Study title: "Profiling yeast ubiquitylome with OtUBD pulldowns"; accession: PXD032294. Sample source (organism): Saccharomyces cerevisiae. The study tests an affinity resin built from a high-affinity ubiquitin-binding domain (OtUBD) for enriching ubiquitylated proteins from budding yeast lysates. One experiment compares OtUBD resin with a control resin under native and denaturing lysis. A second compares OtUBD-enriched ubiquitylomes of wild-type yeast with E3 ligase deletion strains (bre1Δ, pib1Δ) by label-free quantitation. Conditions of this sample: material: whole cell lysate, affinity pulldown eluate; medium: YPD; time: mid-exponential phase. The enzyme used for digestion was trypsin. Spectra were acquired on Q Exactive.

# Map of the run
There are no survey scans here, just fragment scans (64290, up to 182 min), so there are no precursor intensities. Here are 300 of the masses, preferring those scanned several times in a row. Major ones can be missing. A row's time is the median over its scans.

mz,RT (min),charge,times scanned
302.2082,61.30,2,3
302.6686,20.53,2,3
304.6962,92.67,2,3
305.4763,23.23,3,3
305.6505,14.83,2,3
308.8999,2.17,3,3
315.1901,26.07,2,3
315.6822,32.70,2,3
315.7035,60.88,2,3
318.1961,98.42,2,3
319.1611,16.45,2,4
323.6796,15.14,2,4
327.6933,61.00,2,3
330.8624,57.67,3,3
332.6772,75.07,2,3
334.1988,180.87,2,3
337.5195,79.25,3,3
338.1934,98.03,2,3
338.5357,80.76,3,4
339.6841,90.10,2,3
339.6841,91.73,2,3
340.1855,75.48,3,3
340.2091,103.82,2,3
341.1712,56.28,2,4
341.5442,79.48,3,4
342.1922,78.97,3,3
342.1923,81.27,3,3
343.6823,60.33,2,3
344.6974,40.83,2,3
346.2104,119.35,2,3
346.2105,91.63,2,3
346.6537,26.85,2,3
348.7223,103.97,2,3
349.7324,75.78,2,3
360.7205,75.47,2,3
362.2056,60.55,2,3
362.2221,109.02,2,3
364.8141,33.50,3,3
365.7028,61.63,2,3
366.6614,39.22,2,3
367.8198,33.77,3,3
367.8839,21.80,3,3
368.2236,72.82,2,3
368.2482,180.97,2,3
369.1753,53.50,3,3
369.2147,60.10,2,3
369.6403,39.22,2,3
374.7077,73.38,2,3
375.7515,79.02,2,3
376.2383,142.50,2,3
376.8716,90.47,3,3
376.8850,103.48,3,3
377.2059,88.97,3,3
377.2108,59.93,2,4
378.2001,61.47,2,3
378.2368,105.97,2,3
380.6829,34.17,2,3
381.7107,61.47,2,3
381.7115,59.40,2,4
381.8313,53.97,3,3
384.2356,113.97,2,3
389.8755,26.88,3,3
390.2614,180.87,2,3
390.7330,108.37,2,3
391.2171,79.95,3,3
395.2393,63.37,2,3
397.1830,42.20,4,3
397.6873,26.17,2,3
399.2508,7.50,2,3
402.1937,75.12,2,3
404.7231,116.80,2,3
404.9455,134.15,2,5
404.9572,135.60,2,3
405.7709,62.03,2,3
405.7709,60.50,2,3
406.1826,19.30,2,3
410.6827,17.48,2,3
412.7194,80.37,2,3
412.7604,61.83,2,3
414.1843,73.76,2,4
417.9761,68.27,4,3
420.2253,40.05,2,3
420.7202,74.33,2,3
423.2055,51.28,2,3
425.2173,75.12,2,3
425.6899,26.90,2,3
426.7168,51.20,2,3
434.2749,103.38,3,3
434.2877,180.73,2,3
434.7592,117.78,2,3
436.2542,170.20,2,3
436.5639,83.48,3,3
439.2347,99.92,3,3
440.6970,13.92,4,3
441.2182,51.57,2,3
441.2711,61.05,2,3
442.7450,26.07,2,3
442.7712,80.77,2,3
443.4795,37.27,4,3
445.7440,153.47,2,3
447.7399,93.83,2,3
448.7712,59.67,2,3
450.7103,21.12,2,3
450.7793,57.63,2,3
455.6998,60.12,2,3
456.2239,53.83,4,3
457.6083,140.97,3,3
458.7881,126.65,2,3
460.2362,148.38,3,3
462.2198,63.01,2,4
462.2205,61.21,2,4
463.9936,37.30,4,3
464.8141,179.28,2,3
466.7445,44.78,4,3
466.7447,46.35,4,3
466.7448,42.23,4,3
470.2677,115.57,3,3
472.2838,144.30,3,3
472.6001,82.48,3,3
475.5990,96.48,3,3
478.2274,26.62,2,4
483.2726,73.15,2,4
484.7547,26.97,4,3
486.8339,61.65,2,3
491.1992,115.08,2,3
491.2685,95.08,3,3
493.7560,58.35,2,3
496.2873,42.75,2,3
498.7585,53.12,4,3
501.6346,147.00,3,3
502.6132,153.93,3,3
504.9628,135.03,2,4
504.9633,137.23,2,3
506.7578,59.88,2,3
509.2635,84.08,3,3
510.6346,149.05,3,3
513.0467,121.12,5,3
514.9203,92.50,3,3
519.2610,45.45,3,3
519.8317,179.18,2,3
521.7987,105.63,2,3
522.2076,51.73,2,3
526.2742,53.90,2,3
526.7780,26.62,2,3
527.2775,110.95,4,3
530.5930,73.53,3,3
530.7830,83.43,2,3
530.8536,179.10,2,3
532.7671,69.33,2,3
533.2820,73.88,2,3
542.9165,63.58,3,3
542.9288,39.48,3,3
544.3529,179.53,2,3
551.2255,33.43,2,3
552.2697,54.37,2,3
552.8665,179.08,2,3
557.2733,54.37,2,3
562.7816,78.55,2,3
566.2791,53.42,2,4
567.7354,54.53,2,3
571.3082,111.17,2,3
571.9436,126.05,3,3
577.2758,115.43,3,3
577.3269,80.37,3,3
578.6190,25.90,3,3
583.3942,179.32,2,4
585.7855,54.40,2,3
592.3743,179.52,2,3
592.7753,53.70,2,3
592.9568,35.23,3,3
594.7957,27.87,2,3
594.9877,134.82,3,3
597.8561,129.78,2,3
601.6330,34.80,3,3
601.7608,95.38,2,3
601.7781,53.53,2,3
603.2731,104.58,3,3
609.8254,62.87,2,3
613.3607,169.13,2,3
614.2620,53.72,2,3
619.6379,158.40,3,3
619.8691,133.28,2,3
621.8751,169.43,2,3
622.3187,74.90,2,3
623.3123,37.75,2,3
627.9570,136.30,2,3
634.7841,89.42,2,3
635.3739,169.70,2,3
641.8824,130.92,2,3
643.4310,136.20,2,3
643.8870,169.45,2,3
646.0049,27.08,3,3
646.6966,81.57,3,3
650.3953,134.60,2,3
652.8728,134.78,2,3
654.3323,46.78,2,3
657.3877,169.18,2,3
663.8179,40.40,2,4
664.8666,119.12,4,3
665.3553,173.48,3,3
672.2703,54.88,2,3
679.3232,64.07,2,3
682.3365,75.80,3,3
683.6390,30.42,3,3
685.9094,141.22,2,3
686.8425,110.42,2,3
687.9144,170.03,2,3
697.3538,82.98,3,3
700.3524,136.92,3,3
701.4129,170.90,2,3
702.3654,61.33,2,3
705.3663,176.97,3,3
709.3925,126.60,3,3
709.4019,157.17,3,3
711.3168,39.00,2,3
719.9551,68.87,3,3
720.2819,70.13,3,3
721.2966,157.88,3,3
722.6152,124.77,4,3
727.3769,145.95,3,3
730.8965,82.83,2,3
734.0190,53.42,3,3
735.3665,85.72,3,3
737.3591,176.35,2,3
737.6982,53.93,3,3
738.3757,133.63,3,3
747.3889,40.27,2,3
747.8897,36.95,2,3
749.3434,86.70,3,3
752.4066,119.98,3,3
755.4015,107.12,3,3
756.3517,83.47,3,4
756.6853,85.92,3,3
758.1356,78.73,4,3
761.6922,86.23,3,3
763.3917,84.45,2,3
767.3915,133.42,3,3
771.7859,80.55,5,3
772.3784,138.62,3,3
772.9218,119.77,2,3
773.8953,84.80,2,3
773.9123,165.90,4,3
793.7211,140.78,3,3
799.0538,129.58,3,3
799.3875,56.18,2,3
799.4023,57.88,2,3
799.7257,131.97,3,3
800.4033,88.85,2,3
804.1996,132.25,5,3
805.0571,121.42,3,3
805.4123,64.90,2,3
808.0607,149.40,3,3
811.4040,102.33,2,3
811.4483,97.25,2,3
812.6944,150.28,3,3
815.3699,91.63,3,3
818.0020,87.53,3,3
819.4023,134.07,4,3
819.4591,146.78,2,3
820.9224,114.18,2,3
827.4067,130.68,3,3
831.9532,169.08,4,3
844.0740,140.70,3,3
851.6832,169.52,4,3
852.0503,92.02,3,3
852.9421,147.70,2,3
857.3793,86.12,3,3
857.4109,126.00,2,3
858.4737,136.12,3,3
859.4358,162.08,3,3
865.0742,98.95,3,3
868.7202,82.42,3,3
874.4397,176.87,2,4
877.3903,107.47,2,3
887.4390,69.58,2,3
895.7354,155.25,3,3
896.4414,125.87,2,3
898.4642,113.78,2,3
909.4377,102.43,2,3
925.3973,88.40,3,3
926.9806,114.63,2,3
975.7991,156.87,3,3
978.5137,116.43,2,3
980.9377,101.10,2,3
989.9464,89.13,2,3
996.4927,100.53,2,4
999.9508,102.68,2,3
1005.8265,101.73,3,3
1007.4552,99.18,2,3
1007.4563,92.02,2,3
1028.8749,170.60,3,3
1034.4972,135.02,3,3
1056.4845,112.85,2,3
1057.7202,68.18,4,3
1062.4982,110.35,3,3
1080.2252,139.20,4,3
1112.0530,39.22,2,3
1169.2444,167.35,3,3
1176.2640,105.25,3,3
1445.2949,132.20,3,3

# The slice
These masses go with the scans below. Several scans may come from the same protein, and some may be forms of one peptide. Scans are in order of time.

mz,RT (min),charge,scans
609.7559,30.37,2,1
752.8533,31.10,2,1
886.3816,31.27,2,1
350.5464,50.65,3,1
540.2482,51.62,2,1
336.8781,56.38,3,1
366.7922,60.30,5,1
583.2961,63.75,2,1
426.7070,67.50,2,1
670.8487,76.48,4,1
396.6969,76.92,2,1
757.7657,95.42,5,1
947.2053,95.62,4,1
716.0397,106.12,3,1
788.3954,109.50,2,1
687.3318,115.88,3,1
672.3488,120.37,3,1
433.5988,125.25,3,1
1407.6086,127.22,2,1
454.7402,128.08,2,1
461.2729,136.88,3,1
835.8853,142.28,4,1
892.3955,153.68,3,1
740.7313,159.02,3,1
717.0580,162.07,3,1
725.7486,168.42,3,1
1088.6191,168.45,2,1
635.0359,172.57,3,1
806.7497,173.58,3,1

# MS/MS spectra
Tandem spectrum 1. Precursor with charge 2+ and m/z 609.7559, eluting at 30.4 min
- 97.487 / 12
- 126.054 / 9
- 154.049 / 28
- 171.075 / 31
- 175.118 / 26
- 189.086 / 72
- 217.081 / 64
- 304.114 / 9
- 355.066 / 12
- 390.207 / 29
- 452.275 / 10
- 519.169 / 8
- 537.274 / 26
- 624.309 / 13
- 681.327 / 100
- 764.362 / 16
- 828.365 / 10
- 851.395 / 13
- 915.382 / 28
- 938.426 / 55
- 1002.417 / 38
Top hit: SESSM[Oxidation]GSFSQR
Est. probability: 0.99
Fragment ions: {"175.118": "y1", "189.086": "a2", "217.081": "b2", "304.114": "b3", "390.207": "y3", "537.274": "y4", "624.309": "y5", "681.327": "y6", "764.362": "y7-CH4SO", "828.365": "y7", "851.395": "y8-CH4SO", "915.382": "y8", "938.426": "y9-CH4SO", "1002.417": "y9"}

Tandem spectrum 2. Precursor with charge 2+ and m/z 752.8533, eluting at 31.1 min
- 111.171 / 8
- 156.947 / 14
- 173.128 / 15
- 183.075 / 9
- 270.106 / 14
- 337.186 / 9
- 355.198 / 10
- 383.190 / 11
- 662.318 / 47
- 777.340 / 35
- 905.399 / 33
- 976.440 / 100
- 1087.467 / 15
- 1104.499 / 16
Top hit: EASLQAQDSGSQQR
Est. probability: 0.90
Fragment ions: {"183.075": "b2-H2O", "270.106": "b3-H2O", "383.190": "b4-H2O", "662.318": "y6", "777.340": "y7", "905.399": "y8", "976.440": "y9", "1087.467": "y10-NH3", "1104.499": "y10"}

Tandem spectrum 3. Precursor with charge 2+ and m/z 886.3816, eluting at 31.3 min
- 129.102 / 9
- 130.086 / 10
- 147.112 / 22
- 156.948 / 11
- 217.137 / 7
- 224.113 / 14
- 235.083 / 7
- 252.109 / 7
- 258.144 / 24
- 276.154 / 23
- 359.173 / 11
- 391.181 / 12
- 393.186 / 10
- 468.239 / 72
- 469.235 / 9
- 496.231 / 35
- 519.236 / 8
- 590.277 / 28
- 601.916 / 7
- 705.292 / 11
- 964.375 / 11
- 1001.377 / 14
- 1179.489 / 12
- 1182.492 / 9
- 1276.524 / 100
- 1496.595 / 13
Top hit: MLNHPSQGSDDAQDEK
Est. probability: 0.99
Fragment ions: {"129.102": "y1-H2O", "130.086": "y1-NH3", "147.112": "y1", "217.137": "a2", "224.113": "int(NH-CO)", "252.109": "int(NH)", "258.144": "y2-H2O", "276.154": "y2", "359.173": "b3", "391.181": "y3", "468.239": "a4", "496.231": "b4", "519.236": "y4", "590.277": "y5", "705.292": "y6", "964.375": "y9", "1179.489": "y11", "1182.492": "b11", "1276.524": "y12", "1496.595": "b14"}

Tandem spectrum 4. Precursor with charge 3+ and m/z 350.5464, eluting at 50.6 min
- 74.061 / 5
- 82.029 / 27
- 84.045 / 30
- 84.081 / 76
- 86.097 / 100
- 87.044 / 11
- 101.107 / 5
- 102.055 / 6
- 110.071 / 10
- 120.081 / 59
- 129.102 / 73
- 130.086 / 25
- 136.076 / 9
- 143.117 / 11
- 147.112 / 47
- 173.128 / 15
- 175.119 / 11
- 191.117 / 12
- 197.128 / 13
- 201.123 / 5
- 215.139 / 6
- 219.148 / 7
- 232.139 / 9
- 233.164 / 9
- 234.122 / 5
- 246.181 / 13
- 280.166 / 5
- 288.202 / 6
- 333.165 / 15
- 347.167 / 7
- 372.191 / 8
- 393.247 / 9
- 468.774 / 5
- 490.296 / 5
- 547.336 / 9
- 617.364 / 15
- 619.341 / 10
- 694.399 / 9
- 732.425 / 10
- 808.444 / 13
Top hit: IKNFFRPK
Est. probability: 0.99
Fragment ions: {"74.061": "y1^2", "84.081": "imm K-NH3", "86.097": "imm L/I", "101.107": "imm K", "120.081": "imm F", "129.102": "y1-H2O", "130.086": "y1-NH3", "147.112": "y1", "232.139": "y5^3", "468.774": "y7^2", "547.336": "y4", "694.399": "y5", "808.444": "y6"}

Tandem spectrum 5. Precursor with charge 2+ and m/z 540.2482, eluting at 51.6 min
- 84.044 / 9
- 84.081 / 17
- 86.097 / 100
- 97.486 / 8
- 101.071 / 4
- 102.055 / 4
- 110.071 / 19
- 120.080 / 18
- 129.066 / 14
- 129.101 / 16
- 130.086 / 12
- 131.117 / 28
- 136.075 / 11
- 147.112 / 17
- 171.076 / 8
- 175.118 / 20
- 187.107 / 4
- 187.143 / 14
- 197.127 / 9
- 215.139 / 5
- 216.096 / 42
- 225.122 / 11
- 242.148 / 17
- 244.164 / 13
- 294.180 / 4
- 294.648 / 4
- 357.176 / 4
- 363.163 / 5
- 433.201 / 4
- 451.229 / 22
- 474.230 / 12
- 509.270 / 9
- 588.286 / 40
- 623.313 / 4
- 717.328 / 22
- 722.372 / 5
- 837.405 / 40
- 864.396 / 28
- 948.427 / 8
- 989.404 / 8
Top hit: TNFEHFER
Est. probability: 0.99
Fragment ions: {"84.044": "imm E-H2O", "102.055": "imm E", "110.071": "imm H", "120.080": "imm F", "175.118": "y1", "216.096": "b2", "294.648": "y4^2", "363.163": "b3", "451.229": "y3", "588.286": "y4", "717.328": "y5", "864.396": "y6"}
Further peaks fit a co-eluting peptide: LQDVNSQFK [z=2] - y1 147.112, b2 242.148, y2 294.180, b3 357.176, y4 509.270, y5 623.313, y7 837.405

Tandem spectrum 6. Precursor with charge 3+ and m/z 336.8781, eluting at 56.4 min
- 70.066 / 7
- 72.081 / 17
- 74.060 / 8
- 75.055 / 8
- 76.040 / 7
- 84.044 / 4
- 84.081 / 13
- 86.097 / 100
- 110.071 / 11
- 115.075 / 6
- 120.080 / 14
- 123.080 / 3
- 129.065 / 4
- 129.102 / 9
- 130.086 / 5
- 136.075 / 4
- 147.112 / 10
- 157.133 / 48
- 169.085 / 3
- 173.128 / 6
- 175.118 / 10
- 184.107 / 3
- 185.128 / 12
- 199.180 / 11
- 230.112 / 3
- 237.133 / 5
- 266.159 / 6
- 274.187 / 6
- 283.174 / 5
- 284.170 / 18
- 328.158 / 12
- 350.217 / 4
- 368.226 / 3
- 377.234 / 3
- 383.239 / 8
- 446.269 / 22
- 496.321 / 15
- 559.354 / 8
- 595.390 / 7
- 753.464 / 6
Top hit: ALAGTVLVHK
Est. probability: 0.99
Fragment ions: {"72.081": "imm V", "74.060": "y1^2", "84.081": "imm K-NH3", "86.097": "imm L/I", "110.071": "imm H", "129.065": "int(AG)", "129.102": "y1-H2O", "130.086": "y1-NH3", "147.112": "y1", "157.133": "a2", "185.128": "b2", "230.112": "int(AGT)", "237.133": "int(VH)", "266.159": "y2-H2O", "284.170": "y2", "350.217": "int(LVH)", "368.226": "y7-H2O^2", "377.234": "y7^2", "383.239": "y3", "496.321": "y4", "595.390": "y5", "753.464": "y7"}

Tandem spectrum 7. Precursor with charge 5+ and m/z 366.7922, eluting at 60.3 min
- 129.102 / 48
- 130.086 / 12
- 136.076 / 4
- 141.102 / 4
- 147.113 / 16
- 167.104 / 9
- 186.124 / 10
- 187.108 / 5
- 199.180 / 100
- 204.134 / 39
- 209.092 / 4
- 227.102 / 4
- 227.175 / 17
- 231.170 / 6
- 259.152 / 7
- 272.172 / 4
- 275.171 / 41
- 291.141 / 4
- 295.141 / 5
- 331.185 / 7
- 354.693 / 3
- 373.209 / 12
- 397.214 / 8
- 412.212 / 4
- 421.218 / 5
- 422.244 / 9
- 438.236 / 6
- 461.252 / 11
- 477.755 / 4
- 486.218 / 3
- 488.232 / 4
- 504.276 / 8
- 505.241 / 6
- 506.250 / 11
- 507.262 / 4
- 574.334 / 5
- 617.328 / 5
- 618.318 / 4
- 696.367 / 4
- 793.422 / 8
Top hit: NKFDFNAAKPSVHPEK with an M+1 precursor
Est. probability: 0.80
Fragment ions: {"129.102": "y1-H2O", "130.086": "y1-NH3", "147.113": "y1", "187.108": "y3^2", "373.209": "y3", "397.214": "y7^2", "505.241": "b4", "696.367": "y6", "793.422": "y7"}

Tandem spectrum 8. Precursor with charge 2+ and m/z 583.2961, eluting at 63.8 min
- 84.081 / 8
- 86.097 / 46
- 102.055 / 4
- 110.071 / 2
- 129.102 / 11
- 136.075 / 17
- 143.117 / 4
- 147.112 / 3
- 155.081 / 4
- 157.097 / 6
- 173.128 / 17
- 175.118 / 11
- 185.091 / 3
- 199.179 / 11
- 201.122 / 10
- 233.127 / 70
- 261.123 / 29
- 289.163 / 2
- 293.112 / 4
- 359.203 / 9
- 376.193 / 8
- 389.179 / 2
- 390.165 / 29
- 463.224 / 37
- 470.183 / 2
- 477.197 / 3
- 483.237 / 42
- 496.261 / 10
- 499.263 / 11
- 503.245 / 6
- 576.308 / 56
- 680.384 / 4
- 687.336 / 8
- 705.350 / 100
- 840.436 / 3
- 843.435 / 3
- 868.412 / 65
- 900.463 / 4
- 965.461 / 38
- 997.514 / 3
Top hit: LSPYEISSNR
Est. probability: 0.99
Fragment ions: {"86.097": "imm L/I", "102.055": "imm E", "136.075": "imm Y", "157.097": "int(SP-CO)", "173.128": "a2", "175.118": "y1", "185.091": "int(SP)", "201.122": "b2", "233.127": "int(PY-CO)", "261.123": "int(PY)", "289.163": "y2", "293.112": "int(YE)", "376.193": "y3", "390.165": "int(PYE)", "463.224": "y4", "477.197": "int(SPYE)", "483.237": "y8^2", "503.245": "int(PYEI)", "576.308": "y5", "687.336": "y6-H2O", "705.350": "y6", "868.412": "y7", "965.461": "y8"}

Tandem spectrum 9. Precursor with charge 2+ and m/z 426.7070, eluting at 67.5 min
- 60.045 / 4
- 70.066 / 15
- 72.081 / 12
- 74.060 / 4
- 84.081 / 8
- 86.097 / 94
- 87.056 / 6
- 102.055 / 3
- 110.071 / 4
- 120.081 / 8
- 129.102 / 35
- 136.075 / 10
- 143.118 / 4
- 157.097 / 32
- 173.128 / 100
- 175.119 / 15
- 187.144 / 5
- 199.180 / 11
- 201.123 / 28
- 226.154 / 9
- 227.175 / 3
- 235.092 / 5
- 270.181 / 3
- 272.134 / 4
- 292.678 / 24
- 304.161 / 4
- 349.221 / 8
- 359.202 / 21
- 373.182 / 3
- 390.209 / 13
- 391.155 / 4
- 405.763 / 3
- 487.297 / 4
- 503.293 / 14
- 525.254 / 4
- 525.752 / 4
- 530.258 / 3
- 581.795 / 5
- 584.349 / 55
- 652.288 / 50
Top hit: SLC[Methylthio]LTNR
Est. probability: 0.99
Fragment ions: {"60.045": "a1", "74.060": "imm T", "86.097": "imm L/I", "87.056": "imm N", "173.128": "a2", "175.119": "y1", "201.123": "b2", "272.134": "y2-NH3", "373.182": "y3-NH3", "390.209": "y3", "503.293": "y4", "652.288": "y5"}

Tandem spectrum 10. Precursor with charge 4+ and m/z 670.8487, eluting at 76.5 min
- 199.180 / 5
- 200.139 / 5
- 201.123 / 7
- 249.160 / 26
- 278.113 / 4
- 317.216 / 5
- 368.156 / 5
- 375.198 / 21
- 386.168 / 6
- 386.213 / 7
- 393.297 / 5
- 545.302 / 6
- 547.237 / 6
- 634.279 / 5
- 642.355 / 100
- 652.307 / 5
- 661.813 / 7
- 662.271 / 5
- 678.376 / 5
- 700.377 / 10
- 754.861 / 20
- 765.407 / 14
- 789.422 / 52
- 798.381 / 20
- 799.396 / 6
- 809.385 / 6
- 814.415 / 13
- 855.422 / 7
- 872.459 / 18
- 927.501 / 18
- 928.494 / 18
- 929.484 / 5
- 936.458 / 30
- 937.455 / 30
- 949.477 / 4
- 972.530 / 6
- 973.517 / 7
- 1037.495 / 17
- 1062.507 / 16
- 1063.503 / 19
Top hit: KTDSDKIALISGGGSGHEPTHAGFIGK
Est. probability: 0.60
Fragment ions: {"317.216": "y3", "547.237": "b5", "754.861": "y16^2", "798.381": "y17^2", "927.501": "y9", "972.530": "b9"}

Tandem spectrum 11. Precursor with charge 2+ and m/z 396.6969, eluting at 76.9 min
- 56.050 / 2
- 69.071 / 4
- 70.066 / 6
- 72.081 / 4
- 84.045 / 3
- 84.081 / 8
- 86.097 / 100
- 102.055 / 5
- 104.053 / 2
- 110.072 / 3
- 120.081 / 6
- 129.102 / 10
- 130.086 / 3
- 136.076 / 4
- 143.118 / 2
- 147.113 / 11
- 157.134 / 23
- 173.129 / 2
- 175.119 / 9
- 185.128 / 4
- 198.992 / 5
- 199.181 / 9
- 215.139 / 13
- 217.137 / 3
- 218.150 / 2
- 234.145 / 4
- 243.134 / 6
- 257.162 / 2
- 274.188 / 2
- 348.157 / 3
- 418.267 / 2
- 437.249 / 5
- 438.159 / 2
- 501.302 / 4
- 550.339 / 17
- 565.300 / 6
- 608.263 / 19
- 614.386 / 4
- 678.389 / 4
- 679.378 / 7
Top hit: ALGINC[Methylthio]R
Est. probability: 0.75
Fragment ions: {"86.097": "imm L/I", "157.134": "a2", "175.119": "y1", "185.128": "b2", "438.159": "y3", "608.263": "y5"}

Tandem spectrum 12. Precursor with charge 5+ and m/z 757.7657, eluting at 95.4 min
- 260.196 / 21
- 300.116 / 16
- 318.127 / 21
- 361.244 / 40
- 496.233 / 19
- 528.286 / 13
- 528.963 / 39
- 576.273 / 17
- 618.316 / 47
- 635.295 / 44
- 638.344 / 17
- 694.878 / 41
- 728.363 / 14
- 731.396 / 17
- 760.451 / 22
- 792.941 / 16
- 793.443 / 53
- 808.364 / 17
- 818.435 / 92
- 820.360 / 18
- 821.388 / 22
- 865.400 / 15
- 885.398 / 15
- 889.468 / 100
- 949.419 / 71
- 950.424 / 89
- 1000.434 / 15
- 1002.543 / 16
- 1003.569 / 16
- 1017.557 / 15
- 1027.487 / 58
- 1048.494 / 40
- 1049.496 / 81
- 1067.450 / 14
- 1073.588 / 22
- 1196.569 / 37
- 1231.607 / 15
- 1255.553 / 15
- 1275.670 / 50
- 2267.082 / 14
Top hit: MLNHPSQGSDDAQDEKQGDFPVIEEEKTQAVTLK
Est. probability: 0.90
Fragment ions: {"260.196": "y2", "361.244": "y3", "496.233": "b4", "528.963": "y14^3", "638.344": "y11^2", "694.878": "y12^2", "760.451": "y7", "792.941": "y14^2", "808.364": "b7", "865.400": "b8", "1067.450": "b10", "1255.553": "b23^2", "1275.670": "y11"}

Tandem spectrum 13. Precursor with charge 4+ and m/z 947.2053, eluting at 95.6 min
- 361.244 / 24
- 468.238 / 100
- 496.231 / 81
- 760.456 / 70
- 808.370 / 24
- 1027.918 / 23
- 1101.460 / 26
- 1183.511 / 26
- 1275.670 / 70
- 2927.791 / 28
Top hit: MLNHPSQGSDDAQDEKQGDFPVIEEEKTQAVTLK with an M+1 precursor
Est. probability: 0.35
Could also be: MLNHPSQGSDDAQ[Deamidated]DEKQGDFPVIEEEKTQAVTLK (prob. 0.10); MLNHPSQGSDDAQDEKQ[Deamidated]GDFPVIEEEKTQAVTLK (prob. 0.10)
Either deamidation, or the instrument picked a heavier isotope.
Fragment ions (first sequence): {"361.244": "y3", "468.238": "a4", "496.231": "b4", "760.456": "y7", "808.370": "b7", "1275.670": "y11"}

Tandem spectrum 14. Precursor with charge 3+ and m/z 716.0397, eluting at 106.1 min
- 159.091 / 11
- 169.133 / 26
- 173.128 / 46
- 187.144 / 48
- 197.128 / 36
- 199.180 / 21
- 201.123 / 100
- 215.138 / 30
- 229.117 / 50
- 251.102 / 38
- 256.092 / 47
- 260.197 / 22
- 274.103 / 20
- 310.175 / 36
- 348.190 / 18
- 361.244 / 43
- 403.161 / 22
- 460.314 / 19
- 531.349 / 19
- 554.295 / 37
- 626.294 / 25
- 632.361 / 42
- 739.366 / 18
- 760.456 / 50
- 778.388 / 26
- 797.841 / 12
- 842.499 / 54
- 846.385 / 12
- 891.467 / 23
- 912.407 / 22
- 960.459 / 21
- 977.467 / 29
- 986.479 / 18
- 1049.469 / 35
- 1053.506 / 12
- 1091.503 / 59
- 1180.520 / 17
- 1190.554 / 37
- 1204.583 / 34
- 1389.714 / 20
Top hit: QGDFPVIEEEK[GG]TQAVTLK
Est. probability: 0.40
Fragment ions: {"260.197": "y2", "361.244": "y3", "460.314": "y4", "531.349": "y5", "626.294": "b6-H2O", "760.456": "y7", "1389.714": "y11"}

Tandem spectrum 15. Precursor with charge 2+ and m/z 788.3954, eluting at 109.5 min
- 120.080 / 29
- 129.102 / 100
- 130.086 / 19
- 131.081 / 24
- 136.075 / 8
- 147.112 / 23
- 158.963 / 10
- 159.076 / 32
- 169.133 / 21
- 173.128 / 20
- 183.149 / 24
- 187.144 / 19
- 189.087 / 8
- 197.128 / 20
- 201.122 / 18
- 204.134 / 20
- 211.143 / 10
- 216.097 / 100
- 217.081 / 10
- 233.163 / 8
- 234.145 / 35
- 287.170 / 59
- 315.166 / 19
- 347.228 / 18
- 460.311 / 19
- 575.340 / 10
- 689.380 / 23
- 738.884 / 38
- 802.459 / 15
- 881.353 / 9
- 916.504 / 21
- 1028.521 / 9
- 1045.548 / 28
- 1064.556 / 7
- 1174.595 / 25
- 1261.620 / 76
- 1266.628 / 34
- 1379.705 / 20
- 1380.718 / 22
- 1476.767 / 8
Top hit: SAGVSEENLNDLLSK
Est. probability: 0.99
Fragment ions: {"129.102": "y1-H2O", "130.086": "y1-NH3", "131.081": "a2", "147.112": "y1", "159.076": "b2", "173.128": "int(LS-CO)", "189.087": "int(SE-CO)", "201.122": "int(LS)", "216.097": "b3", "217.081": "int(SE)", "234.145": "y2", "287.170": "a4", "315.166": "b4", "347.228": "y3", "460.311": "y4", "575.340": "y5", "689.380": "y6", "802.459": "y7", "916.504": "y8", "1028.521": "y9-NH3", "1045.548": "y9", "1174.595": "y10", "1261.620": "y11"}

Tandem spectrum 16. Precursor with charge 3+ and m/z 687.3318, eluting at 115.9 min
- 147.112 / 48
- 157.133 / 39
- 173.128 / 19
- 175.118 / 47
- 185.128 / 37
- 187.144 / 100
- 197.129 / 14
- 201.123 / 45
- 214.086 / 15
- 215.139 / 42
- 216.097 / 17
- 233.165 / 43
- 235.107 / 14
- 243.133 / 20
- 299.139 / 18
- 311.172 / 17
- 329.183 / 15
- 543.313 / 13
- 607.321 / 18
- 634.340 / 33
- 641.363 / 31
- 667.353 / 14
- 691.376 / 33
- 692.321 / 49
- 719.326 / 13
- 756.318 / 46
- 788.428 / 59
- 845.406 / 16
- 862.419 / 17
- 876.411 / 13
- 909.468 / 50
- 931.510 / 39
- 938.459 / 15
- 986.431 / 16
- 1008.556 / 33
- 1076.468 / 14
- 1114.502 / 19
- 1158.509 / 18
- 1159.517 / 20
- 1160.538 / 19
Top hit: unidentified

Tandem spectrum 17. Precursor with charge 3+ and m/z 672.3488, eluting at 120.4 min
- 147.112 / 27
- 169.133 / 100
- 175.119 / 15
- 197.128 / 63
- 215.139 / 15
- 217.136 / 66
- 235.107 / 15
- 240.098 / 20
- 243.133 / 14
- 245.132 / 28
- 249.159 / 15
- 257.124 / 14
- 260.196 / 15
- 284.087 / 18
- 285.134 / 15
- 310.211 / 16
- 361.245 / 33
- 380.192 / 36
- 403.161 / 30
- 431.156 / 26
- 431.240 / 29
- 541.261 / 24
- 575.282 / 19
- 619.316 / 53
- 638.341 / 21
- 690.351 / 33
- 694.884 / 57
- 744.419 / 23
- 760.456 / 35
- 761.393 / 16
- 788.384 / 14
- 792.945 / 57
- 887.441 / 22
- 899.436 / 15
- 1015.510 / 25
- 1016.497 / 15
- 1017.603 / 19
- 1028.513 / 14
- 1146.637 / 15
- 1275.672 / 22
Against scan 12, the neutral mass is about 1769.77 Da lighter. The peaks in common include that scan's y2, y3, y7, y11, y11^2, y12^2 and y14^2.
Top hit: [Gln->pyro-Glu]-QGDFPVIEEEKTQAVTLK
Est. probability: 0.99
Fragment ions: {"147.112": "y1", "260.196": "y2", "284.087": "b3", "310.211": "int(PVI)", "361.245": "y3", "403.161": "a4", "431.156": "b4", "638.341": "y11^2", "694.884": "y12^2", "744.419": "y13^2", "760.456": "y7", "792.945": "y14^2", "1017.603": "y9", "1146.637": "y10", "1275.672": "y11"}

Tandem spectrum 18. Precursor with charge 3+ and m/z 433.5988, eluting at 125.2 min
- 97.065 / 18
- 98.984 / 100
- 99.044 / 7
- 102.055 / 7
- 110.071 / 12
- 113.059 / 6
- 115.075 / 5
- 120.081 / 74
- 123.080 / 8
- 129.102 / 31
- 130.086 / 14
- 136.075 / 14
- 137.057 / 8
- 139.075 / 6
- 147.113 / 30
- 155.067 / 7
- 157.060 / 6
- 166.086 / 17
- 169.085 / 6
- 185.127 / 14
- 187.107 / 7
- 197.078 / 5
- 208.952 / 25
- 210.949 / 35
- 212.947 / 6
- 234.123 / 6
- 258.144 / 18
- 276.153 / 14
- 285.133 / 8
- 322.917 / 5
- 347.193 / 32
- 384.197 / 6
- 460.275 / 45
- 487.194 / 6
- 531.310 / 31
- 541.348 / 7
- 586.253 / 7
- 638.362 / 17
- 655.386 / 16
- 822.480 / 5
Top hit: KLWLNLAIAEK
Est. probability: 0.99
Fragment ions: {"102.055": "imm E", "129.102": "y1-H2O", "130.086": "y1-NH3", "147.113": "y1", "258.144": "y2-H2O", "276.153": "y2", "347.193": "y3", "460.275": "y4", "531.310": "y5", "541.348": "b4", "638.362": "b5-NH3", "655.386": "b5", "822.480": "b7-NH3"}

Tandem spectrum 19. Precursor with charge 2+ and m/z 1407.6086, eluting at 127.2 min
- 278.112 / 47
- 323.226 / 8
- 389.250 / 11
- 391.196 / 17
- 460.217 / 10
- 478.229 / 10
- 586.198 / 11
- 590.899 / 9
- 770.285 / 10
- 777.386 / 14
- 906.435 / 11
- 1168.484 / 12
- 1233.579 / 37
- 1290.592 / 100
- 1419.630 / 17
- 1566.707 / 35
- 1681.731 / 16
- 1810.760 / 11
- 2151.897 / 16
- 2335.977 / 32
Top hit: YNLSPSPEDEDFEGPTEEEMQTLR with an M+1 precursor
Est. probability: 0.99
Fragment ions: {"278.112": "b2", "389.250": "y3", "391.196": "b3", "460.217": "b4-H2O", "478.229": "b4", "586.198": "int(PEDED)", "777.386": "y6", "906.435": "y7", "1168.484": "y20^2", "1233.579": "y10", "1290.592": "y11", "1419.630": "y12", "1566.707": "y13", "1681.731": "y14", "1810.760": "y15", "2151.897": "y18", "2335.977": "y20"}

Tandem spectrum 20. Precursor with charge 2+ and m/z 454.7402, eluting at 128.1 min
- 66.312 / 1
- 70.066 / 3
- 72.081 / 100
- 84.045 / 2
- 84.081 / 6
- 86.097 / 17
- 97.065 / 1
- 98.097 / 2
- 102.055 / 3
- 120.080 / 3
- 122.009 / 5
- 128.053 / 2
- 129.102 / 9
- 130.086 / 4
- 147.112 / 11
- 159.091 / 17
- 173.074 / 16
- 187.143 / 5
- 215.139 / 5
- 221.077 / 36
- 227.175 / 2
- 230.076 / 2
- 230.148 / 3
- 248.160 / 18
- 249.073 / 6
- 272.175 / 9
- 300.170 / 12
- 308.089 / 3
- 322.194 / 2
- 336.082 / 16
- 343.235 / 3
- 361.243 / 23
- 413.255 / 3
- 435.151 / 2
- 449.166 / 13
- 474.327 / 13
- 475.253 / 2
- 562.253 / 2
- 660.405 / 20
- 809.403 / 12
Top hit: VC[Methylthio]WILTK
Est. probability: 0.99
Fragment ions: {"72.081": "imm V", "84.081": "imm K-NH3", "86.097": "imm L/I", "129.102": "y1-H2O", "130.086": "y1-NH3", "147.112": "y1", "159.091": "imm W", "187.143": "int(LT-CO)", "215.139": "int(LT)", "221.077": "a2", "227.175": "int(IL)", "230.148": "y2-H2O", "248.160": "y2", "249.073": "b2", "272.175": "int(WI-CO)", "300.170": "int(WI)", "308.089": "int(C[Methylthio]W-CO)", "322.194": "y5-NH3^2", "336.082": "int(C[Methylthio]W)", "343.235": "y3-H2O", "361.243": "y3", "413.255": "int(WIL)", "435.151": "b3", "449.166": "int(C[Methylthio]WI)", "474.327": "y4", "562.253": "int(C[Methylthio]WIL)", "660.405": "y5", "809.403": "y6"}

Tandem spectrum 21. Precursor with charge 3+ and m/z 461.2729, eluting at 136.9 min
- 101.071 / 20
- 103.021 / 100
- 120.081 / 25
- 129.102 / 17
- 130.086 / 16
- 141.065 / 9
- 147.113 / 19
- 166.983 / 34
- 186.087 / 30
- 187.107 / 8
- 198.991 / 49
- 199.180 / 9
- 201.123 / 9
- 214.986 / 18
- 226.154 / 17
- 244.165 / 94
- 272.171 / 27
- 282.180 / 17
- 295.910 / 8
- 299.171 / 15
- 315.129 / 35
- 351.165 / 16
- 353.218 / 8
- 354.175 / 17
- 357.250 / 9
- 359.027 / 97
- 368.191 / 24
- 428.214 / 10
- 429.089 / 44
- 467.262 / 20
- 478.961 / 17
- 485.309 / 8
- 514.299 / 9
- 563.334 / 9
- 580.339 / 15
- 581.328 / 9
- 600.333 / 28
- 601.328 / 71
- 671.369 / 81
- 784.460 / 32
Top hit: ANLSVLIADQLPK
Est. probability: 0.99
Fragment ions: {"101.071": "imm Q", "129.102": "y1-H2O", "130.086": "y1-NH3", "147.113": "y1", "186.087": "b2", "226.154": "y2-H2O", "244.165": "y2", "299.171": "b3", "315.129": "int(ADQ)", "357.250": "y3", "368.191": "b4-H2O", "428.214": "int(IADQ)", "467.262": "b5-H2O", "485.309": "y4", "580.339": "b6-H2O", "581.328": "b6-NH3", "600.333": "y5", "671.369": "y6", "784.460": "y7"}

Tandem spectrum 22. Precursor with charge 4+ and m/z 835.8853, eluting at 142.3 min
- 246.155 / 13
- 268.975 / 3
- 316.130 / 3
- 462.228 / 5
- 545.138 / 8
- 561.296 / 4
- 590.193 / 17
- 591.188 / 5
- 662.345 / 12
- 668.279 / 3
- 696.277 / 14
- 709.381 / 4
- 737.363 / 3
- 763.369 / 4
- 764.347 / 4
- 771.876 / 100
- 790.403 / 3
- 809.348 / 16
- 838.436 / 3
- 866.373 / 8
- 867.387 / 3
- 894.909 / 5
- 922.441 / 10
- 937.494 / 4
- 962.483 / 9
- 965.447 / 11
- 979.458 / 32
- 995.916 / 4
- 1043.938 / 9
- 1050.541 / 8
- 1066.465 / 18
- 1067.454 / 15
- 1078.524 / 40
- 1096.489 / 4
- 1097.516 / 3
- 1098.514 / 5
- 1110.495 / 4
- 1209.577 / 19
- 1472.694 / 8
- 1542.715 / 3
Top hit: unidentified

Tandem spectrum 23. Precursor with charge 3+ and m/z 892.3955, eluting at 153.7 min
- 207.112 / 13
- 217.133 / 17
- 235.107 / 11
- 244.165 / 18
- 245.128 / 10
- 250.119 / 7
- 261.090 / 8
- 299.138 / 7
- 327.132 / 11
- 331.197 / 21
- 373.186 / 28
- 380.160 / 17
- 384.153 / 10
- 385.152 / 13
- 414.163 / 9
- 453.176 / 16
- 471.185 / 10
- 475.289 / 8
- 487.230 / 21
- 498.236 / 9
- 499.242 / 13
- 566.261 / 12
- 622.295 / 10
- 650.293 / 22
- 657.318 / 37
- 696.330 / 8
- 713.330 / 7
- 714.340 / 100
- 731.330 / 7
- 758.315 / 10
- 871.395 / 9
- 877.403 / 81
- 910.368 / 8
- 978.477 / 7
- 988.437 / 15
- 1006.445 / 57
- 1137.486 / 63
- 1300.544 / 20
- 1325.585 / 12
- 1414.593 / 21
Top hit: FSYYGLSAPFQNYMEYGPNDSPK
Est. probability: 0.99
Fragment ions: {"207.112": "a2", "217.133": "int(PF-CO)", "235.107": "b2", "244.165": "y2", "245.128": "int(PF)", "261.090": "int(ME)", "299.138": "int(YY-CO)", "327.132": "int(YY)", "331.197": "y3", "373.186": "int(PFQ)", "380.160": "b3-H2O", "384.153": "int(YYG)", "414.163": "int(SYY)", "471.185": "int(SYYG)", "487.230": "int(PFQN)", "650.293": "int(PFQNY)", "657.318": "y6", "696.330": "y7-H2O", "713.330": "b6-H2O", "714.340": "y7", "871.395": "b8-H2O", "877.403": "y8", "988.437": "y9-H2O", "1006.445": "y9", "1137.486": "y10", "1300.544": "y11", "1414.593": "y12"}

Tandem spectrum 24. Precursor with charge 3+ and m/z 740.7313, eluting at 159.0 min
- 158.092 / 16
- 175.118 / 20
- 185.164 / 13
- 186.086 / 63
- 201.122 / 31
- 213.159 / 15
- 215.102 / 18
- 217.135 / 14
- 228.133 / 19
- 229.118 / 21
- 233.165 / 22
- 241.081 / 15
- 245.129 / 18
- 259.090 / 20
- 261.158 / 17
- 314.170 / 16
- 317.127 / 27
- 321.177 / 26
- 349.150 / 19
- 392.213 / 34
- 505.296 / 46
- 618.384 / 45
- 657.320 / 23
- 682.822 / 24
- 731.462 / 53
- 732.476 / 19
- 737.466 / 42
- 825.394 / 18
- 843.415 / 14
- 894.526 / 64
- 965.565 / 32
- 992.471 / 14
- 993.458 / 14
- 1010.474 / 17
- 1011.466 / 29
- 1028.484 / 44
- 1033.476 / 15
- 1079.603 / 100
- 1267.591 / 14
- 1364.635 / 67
Top hit: EEIKDLDNAINAYLLLASSK
Est. probability: 0.99
Fragment ions: {"158.092": "int(NA-CO)", "186.086": "int(NA)", "201.122": "int(DL-CO)", "228.133": "int(IN)", "229.118": "int(DL)", "241.081": "b2-H2O", "259.090": "b2", "321.177": "y3", "349.150": "int(NAY)", "392.213": "y4", "505.296": "y5", "618.384": "y6", "731.462": "y7", "825.394": "b7-H2O", "843.415": "b7", "894.526": "y8", "965.565": "y9", "1010.474": "b9-H2O", "1011.466": "b9-NH3", "1028.484": "b9", "1079.603": "y10"}

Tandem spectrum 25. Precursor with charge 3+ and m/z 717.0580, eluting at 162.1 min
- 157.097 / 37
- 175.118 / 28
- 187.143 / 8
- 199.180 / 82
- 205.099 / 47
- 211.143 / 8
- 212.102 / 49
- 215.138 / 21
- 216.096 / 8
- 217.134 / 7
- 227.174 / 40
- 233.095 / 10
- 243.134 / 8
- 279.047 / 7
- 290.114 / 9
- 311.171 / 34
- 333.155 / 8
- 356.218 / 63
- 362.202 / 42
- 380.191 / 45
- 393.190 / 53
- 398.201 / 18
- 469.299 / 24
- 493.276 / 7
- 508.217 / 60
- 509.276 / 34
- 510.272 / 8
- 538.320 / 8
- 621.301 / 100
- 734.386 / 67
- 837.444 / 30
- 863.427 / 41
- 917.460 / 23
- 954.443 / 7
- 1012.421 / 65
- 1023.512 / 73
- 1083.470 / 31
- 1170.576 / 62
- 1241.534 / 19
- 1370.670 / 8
Top hit: IIEIPNVSIFGETNLFSQK
Est. probability: 0.99
Fragment ions: {"199.180": "a2", "227.174": "b2", "311.171": "int(PNV)", "356.218": "b3", "362.202": "y3", "398.201": "int(PNVS)", "469.299": "b4", "509.276": "y4", "837.444": "y7", "1023.512": "y9", "1170.576": "y10", "1370.670": "y12"}

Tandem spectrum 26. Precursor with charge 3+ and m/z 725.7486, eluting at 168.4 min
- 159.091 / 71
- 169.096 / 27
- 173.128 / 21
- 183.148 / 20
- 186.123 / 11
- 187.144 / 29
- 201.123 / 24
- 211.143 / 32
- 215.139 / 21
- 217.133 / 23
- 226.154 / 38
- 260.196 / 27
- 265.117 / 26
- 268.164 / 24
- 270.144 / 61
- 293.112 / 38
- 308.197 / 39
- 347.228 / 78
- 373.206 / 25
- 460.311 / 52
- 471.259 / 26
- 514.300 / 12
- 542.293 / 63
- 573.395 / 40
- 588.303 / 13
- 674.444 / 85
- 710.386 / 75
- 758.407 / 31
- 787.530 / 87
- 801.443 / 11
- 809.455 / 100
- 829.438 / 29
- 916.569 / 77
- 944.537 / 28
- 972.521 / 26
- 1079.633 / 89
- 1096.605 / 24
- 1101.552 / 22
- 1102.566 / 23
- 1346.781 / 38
Top hit: SSLPPLYAPAVYELTLISLK
Est. probability: 0.99
Fragment ions: {"169.096": "int(AP)", "173.128": "int(SL-CO)", "183.148": "int(LP-CO)", "187.144": "int(LT-CO)", "201.123": "int(SL)", "211.143": "int(LP)", "215.139": "int(LT)", "260.196": "y2", "265.117": "int(YE-CO)", "268.164": "int(PAV)", "270.144": "b3-H2O", "293.112": "int(YE)", "308.197": "int(LPP)", "347.228": "y3", "460.311": "y4", "471.259": "int(PPLY)", "542.293": "int(PPLYA)", "573.395": "y5", "674.444": "y6", "758.407": "b7", "787.530": "y7", "801.443": "a8", "829.438": "b8", "916.569": "y8", "944.537": "y17^2", "1079.633": "y9", "1096.605": "b11", "1346.781": "y12"}

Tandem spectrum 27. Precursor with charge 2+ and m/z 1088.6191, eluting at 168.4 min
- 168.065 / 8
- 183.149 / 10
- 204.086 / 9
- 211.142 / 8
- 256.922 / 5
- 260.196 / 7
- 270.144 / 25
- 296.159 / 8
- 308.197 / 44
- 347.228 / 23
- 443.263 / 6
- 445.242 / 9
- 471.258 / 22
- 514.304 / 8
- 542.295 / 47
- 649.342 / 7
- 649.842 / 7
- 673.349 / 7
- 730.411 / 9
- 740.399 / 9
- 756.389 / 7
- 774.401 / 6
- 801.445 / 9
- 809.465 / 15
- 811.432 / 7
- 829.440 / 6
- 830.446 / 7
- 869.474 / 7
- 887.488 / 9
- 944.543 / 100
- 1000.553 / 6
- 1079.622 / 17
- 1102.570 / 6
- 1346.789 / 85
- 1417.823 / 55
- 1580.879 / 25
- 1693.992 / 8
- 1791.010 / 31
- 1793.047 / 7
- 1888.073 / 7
Top hit: SSLPPLYAPAVYELTLISLK with an M+1 precursor
Est. probability: 0.90
Fragment ions: {"183.149": "int(LP-CO)", "211.142": "int(LP)", "260.196": "y2", "270.144": "b3-H2O", "308.197": "int(LPP)", "347.228": "y3", "445.242": "int(PLYA)", "471.258": "int(PPLY)", "542.295": "int(PPLYA)", "673.349": "int(PAVYEL)", "740.399": "b7-H2O", "801.445": "a8", "811.432": "b8-H2O", "829.440": "b8", "830.446": "b8 13C", "887.488": "y16-NH3^2", "944.543": "y17^2", "1079.622": "y9", "1346.789": "y12", "1417.823": "y13", "1580.879": "y14", "1693.992": "y15", "1791.010": "y16", "1888.073": "y17"}

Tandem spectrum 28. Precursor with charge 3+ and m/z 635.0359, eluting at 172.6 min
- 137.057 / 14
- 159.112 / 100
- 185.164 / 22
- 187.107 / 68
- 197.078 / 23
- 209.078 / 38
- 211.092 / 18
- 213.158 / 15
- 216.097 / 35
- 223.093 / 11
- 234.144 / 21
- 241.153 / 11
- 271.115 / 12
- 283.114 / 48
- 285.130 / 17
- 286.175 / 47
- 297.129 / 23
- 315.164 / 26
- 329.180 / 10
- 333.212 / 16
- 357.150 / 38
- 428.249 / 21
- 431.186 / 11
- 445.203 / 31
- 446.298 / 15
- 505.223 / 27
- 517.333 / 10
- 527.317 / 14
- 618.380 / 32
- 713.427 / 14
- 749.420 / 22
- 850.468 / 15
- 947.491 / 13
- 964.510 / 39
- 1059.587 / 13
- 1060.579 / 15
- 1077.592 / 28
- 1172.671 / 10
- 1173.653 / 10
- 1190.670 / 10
Top hit: SVVISQVILNTMTALVSK
Est. probability: 0.99
Fragment ions: {"159.112": "a2", "185.164": "int(VI-CO)", "187.107": "b2", "213.158": "int(VI)", "216.097": "int(SQ)", "234.144": "y2", "286.175": "b3", "315.164": "int(SQV)", "329.180": "int(ISQ)", "333.212": "y3", "428.249": "int(VISQ)", "446.298": "y4", "517.333": "y5", "618.380": "y6", "749.420": "y7", "850.468": "y8", "947.491": "y9-NH3", "964.510": "y9", "1059.587": "y10-H2O", "1077.592": "y10", "1172.671": "y11-H2O", "1173.653": "y11-NH3", "1190.670": "y11"}

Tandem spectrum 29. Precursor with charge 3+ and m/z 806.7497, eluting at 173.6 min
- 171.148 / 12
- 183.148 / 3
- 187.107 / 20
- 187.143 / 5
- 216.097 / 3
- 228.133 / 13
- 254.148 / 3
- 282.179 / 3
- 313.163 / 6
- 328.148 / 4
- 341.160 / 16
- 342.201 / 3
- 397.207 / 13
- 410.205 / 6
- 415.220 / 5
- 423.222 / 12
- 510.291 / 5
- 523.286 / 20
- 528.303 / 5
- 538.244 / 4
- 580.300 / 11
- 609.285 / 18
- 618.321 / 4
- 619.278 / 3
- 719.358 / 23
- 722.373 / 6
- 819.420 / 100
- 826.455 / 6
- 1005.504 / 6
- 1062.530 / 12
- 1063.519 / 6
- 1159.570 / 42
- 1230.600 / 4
Top hit: SVLDLLNAFTNAPGWPIADFEK
Est. probability: 0.99
Fragment ions: {"187.107": "b2", "216.097": "int(TN)", "228.133": "int(LN)", "282.179": "b3-H2O", "341.160": "int(PGW)", "342.201": "int(LDL)", "397.207": "b4-H2O", "415.220": "b4", "423.222": "y3", "510.291": "b5-H2O", "528.303": "b5", "538.244": "y4", "580.300": "y10^2", "609.285": "y5", "722.373": "y6", "819.420": "y7", "826.455": "b8", "1005.504": "y8", "1062.530": "y9", "1159.570": "y10", "1230.600": "y11"}

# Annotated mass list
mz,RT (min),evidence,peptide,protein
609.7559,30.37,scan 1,SESSM[Oxidation]GSFSQR,YHR131C
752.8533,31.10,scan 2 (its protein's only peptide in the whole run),EASLQAQDSGSQQR,TDA7 (rests on one peptide)
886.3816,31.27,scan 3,MLNHPSQGSDDAQDEK,PTR2
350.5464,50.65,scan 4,IKNFFRPK,YHR131C
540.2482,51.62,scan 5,TNFEHFER,UTP10
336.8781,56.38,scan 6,ALAGTVLVHK,DAK1
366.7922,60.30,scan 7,NKFDFNAAKPSVHPEK with an M+1 precursor (uncertain),"PTR2, if the peptide is right"
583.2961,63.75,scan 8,LSPYEISSNR,YHR131C
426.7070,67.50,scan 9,SLC[Methylthio]LTNR,YHR131C
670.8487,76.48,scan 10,KTDSDKIALISGGGSGHEPTHAGFIGK (uncertain),"DAK1, if the peptide is right"
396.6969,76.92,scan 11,ALGINC[Methylthio]R (uncertain),"DAK1, if the peptide is right"
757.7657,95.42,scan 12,MLNHPSQGSDDAQDEKQGDFPVIEEEKTQAVTLK,PTR2
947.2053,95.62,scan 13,MLNHPSQGSDDAQDEKQGDFPVIEEEKTQAVTLK with an M+1 precursor (only a guess),"PTR2, if the peptide is right"
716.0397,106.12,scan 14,QGDFPVIEEEK[GG]TQAVTLK (only a guess),"PTR2, if the peptide is right"
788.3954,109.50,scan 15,SAGVSEENLNDLLSK,FMP27
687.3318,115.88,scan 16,not assigned,-
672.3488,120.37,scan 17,[Gln->pyro-Glu]-QGDFPVIEEEKTQAVTLK,PTR2
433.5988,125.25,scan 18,KLWLNLAIAEK,ADE13
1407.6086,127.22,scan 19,YNLSPSPEDEDFEGPTEEEMQTLR with an M+1 precursor,PTR2
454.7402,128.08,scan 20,VC[Methylthio]WILTK,PTR2
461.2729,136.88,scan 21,ANLSVLIADQLPK,PTR2
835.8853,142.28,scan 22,not assigned,-
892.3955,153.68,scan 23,FSYYGLSAPFQNYMEYGPNDSPK,PTR2
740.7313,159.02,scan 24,EEIKDLDNAINAYLLLASSK,UTP10
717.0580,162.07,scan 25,IIEIPNVSIFGETNLFSQK,FMP27
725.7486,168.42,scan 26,SSLPPLYAPAVYELTLISLK,YHR131C
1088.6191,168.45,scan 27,SSLPPLYAPAVYELTLISLK with an M+1 precursor,YHR131C
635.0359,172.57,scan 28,SVVISQVILNTMTALVSK,UTP10
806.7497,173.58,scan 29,SVLDLLNAFTNAPGWPIADFEK,DAK1

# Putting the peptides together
- Scans 1, 4, 8, 9, 26 and 27: 5 peptides of PH domain-containing protein YHR131C (YHR131C, P38835). These scans cover residues 120-139, 143-152, 340-350, 442-449 and 616-622 of its 850 residues.
- Scans 3, 12, 17, 19, 20, 21 and 23: 7 peptides of Peptide transporter PTR2 (PTR2, P32901). These scans cover residues 1-34, 49-72, 94-116, 206-218 and 311-317 of its 601 residues. Scans 7, 13 and 14 may belong here too.
- Scans 5, 24 and 28: 3 peptides of U3 small nucleolar RNA-associated protein 10 (UTP10, P42945). These scans cover residues 89-108, 711-718 and 1302-1319 of its 1769 residues.
- Scans 6 and 29: 2 peptides of Dihydroxyacetone kinase 1 (DAK1, P54838). These scans cover residues 149-158 and 339-360 of its 584 residues. Scans 10 and 11 may belong here too.
- Scans 15 and 25: 2 peptides of Protein FMP27, mitochondrial (FMP27, Q06179). These scans cover residues 366-384 and 1897-1911 of its 2628 residues.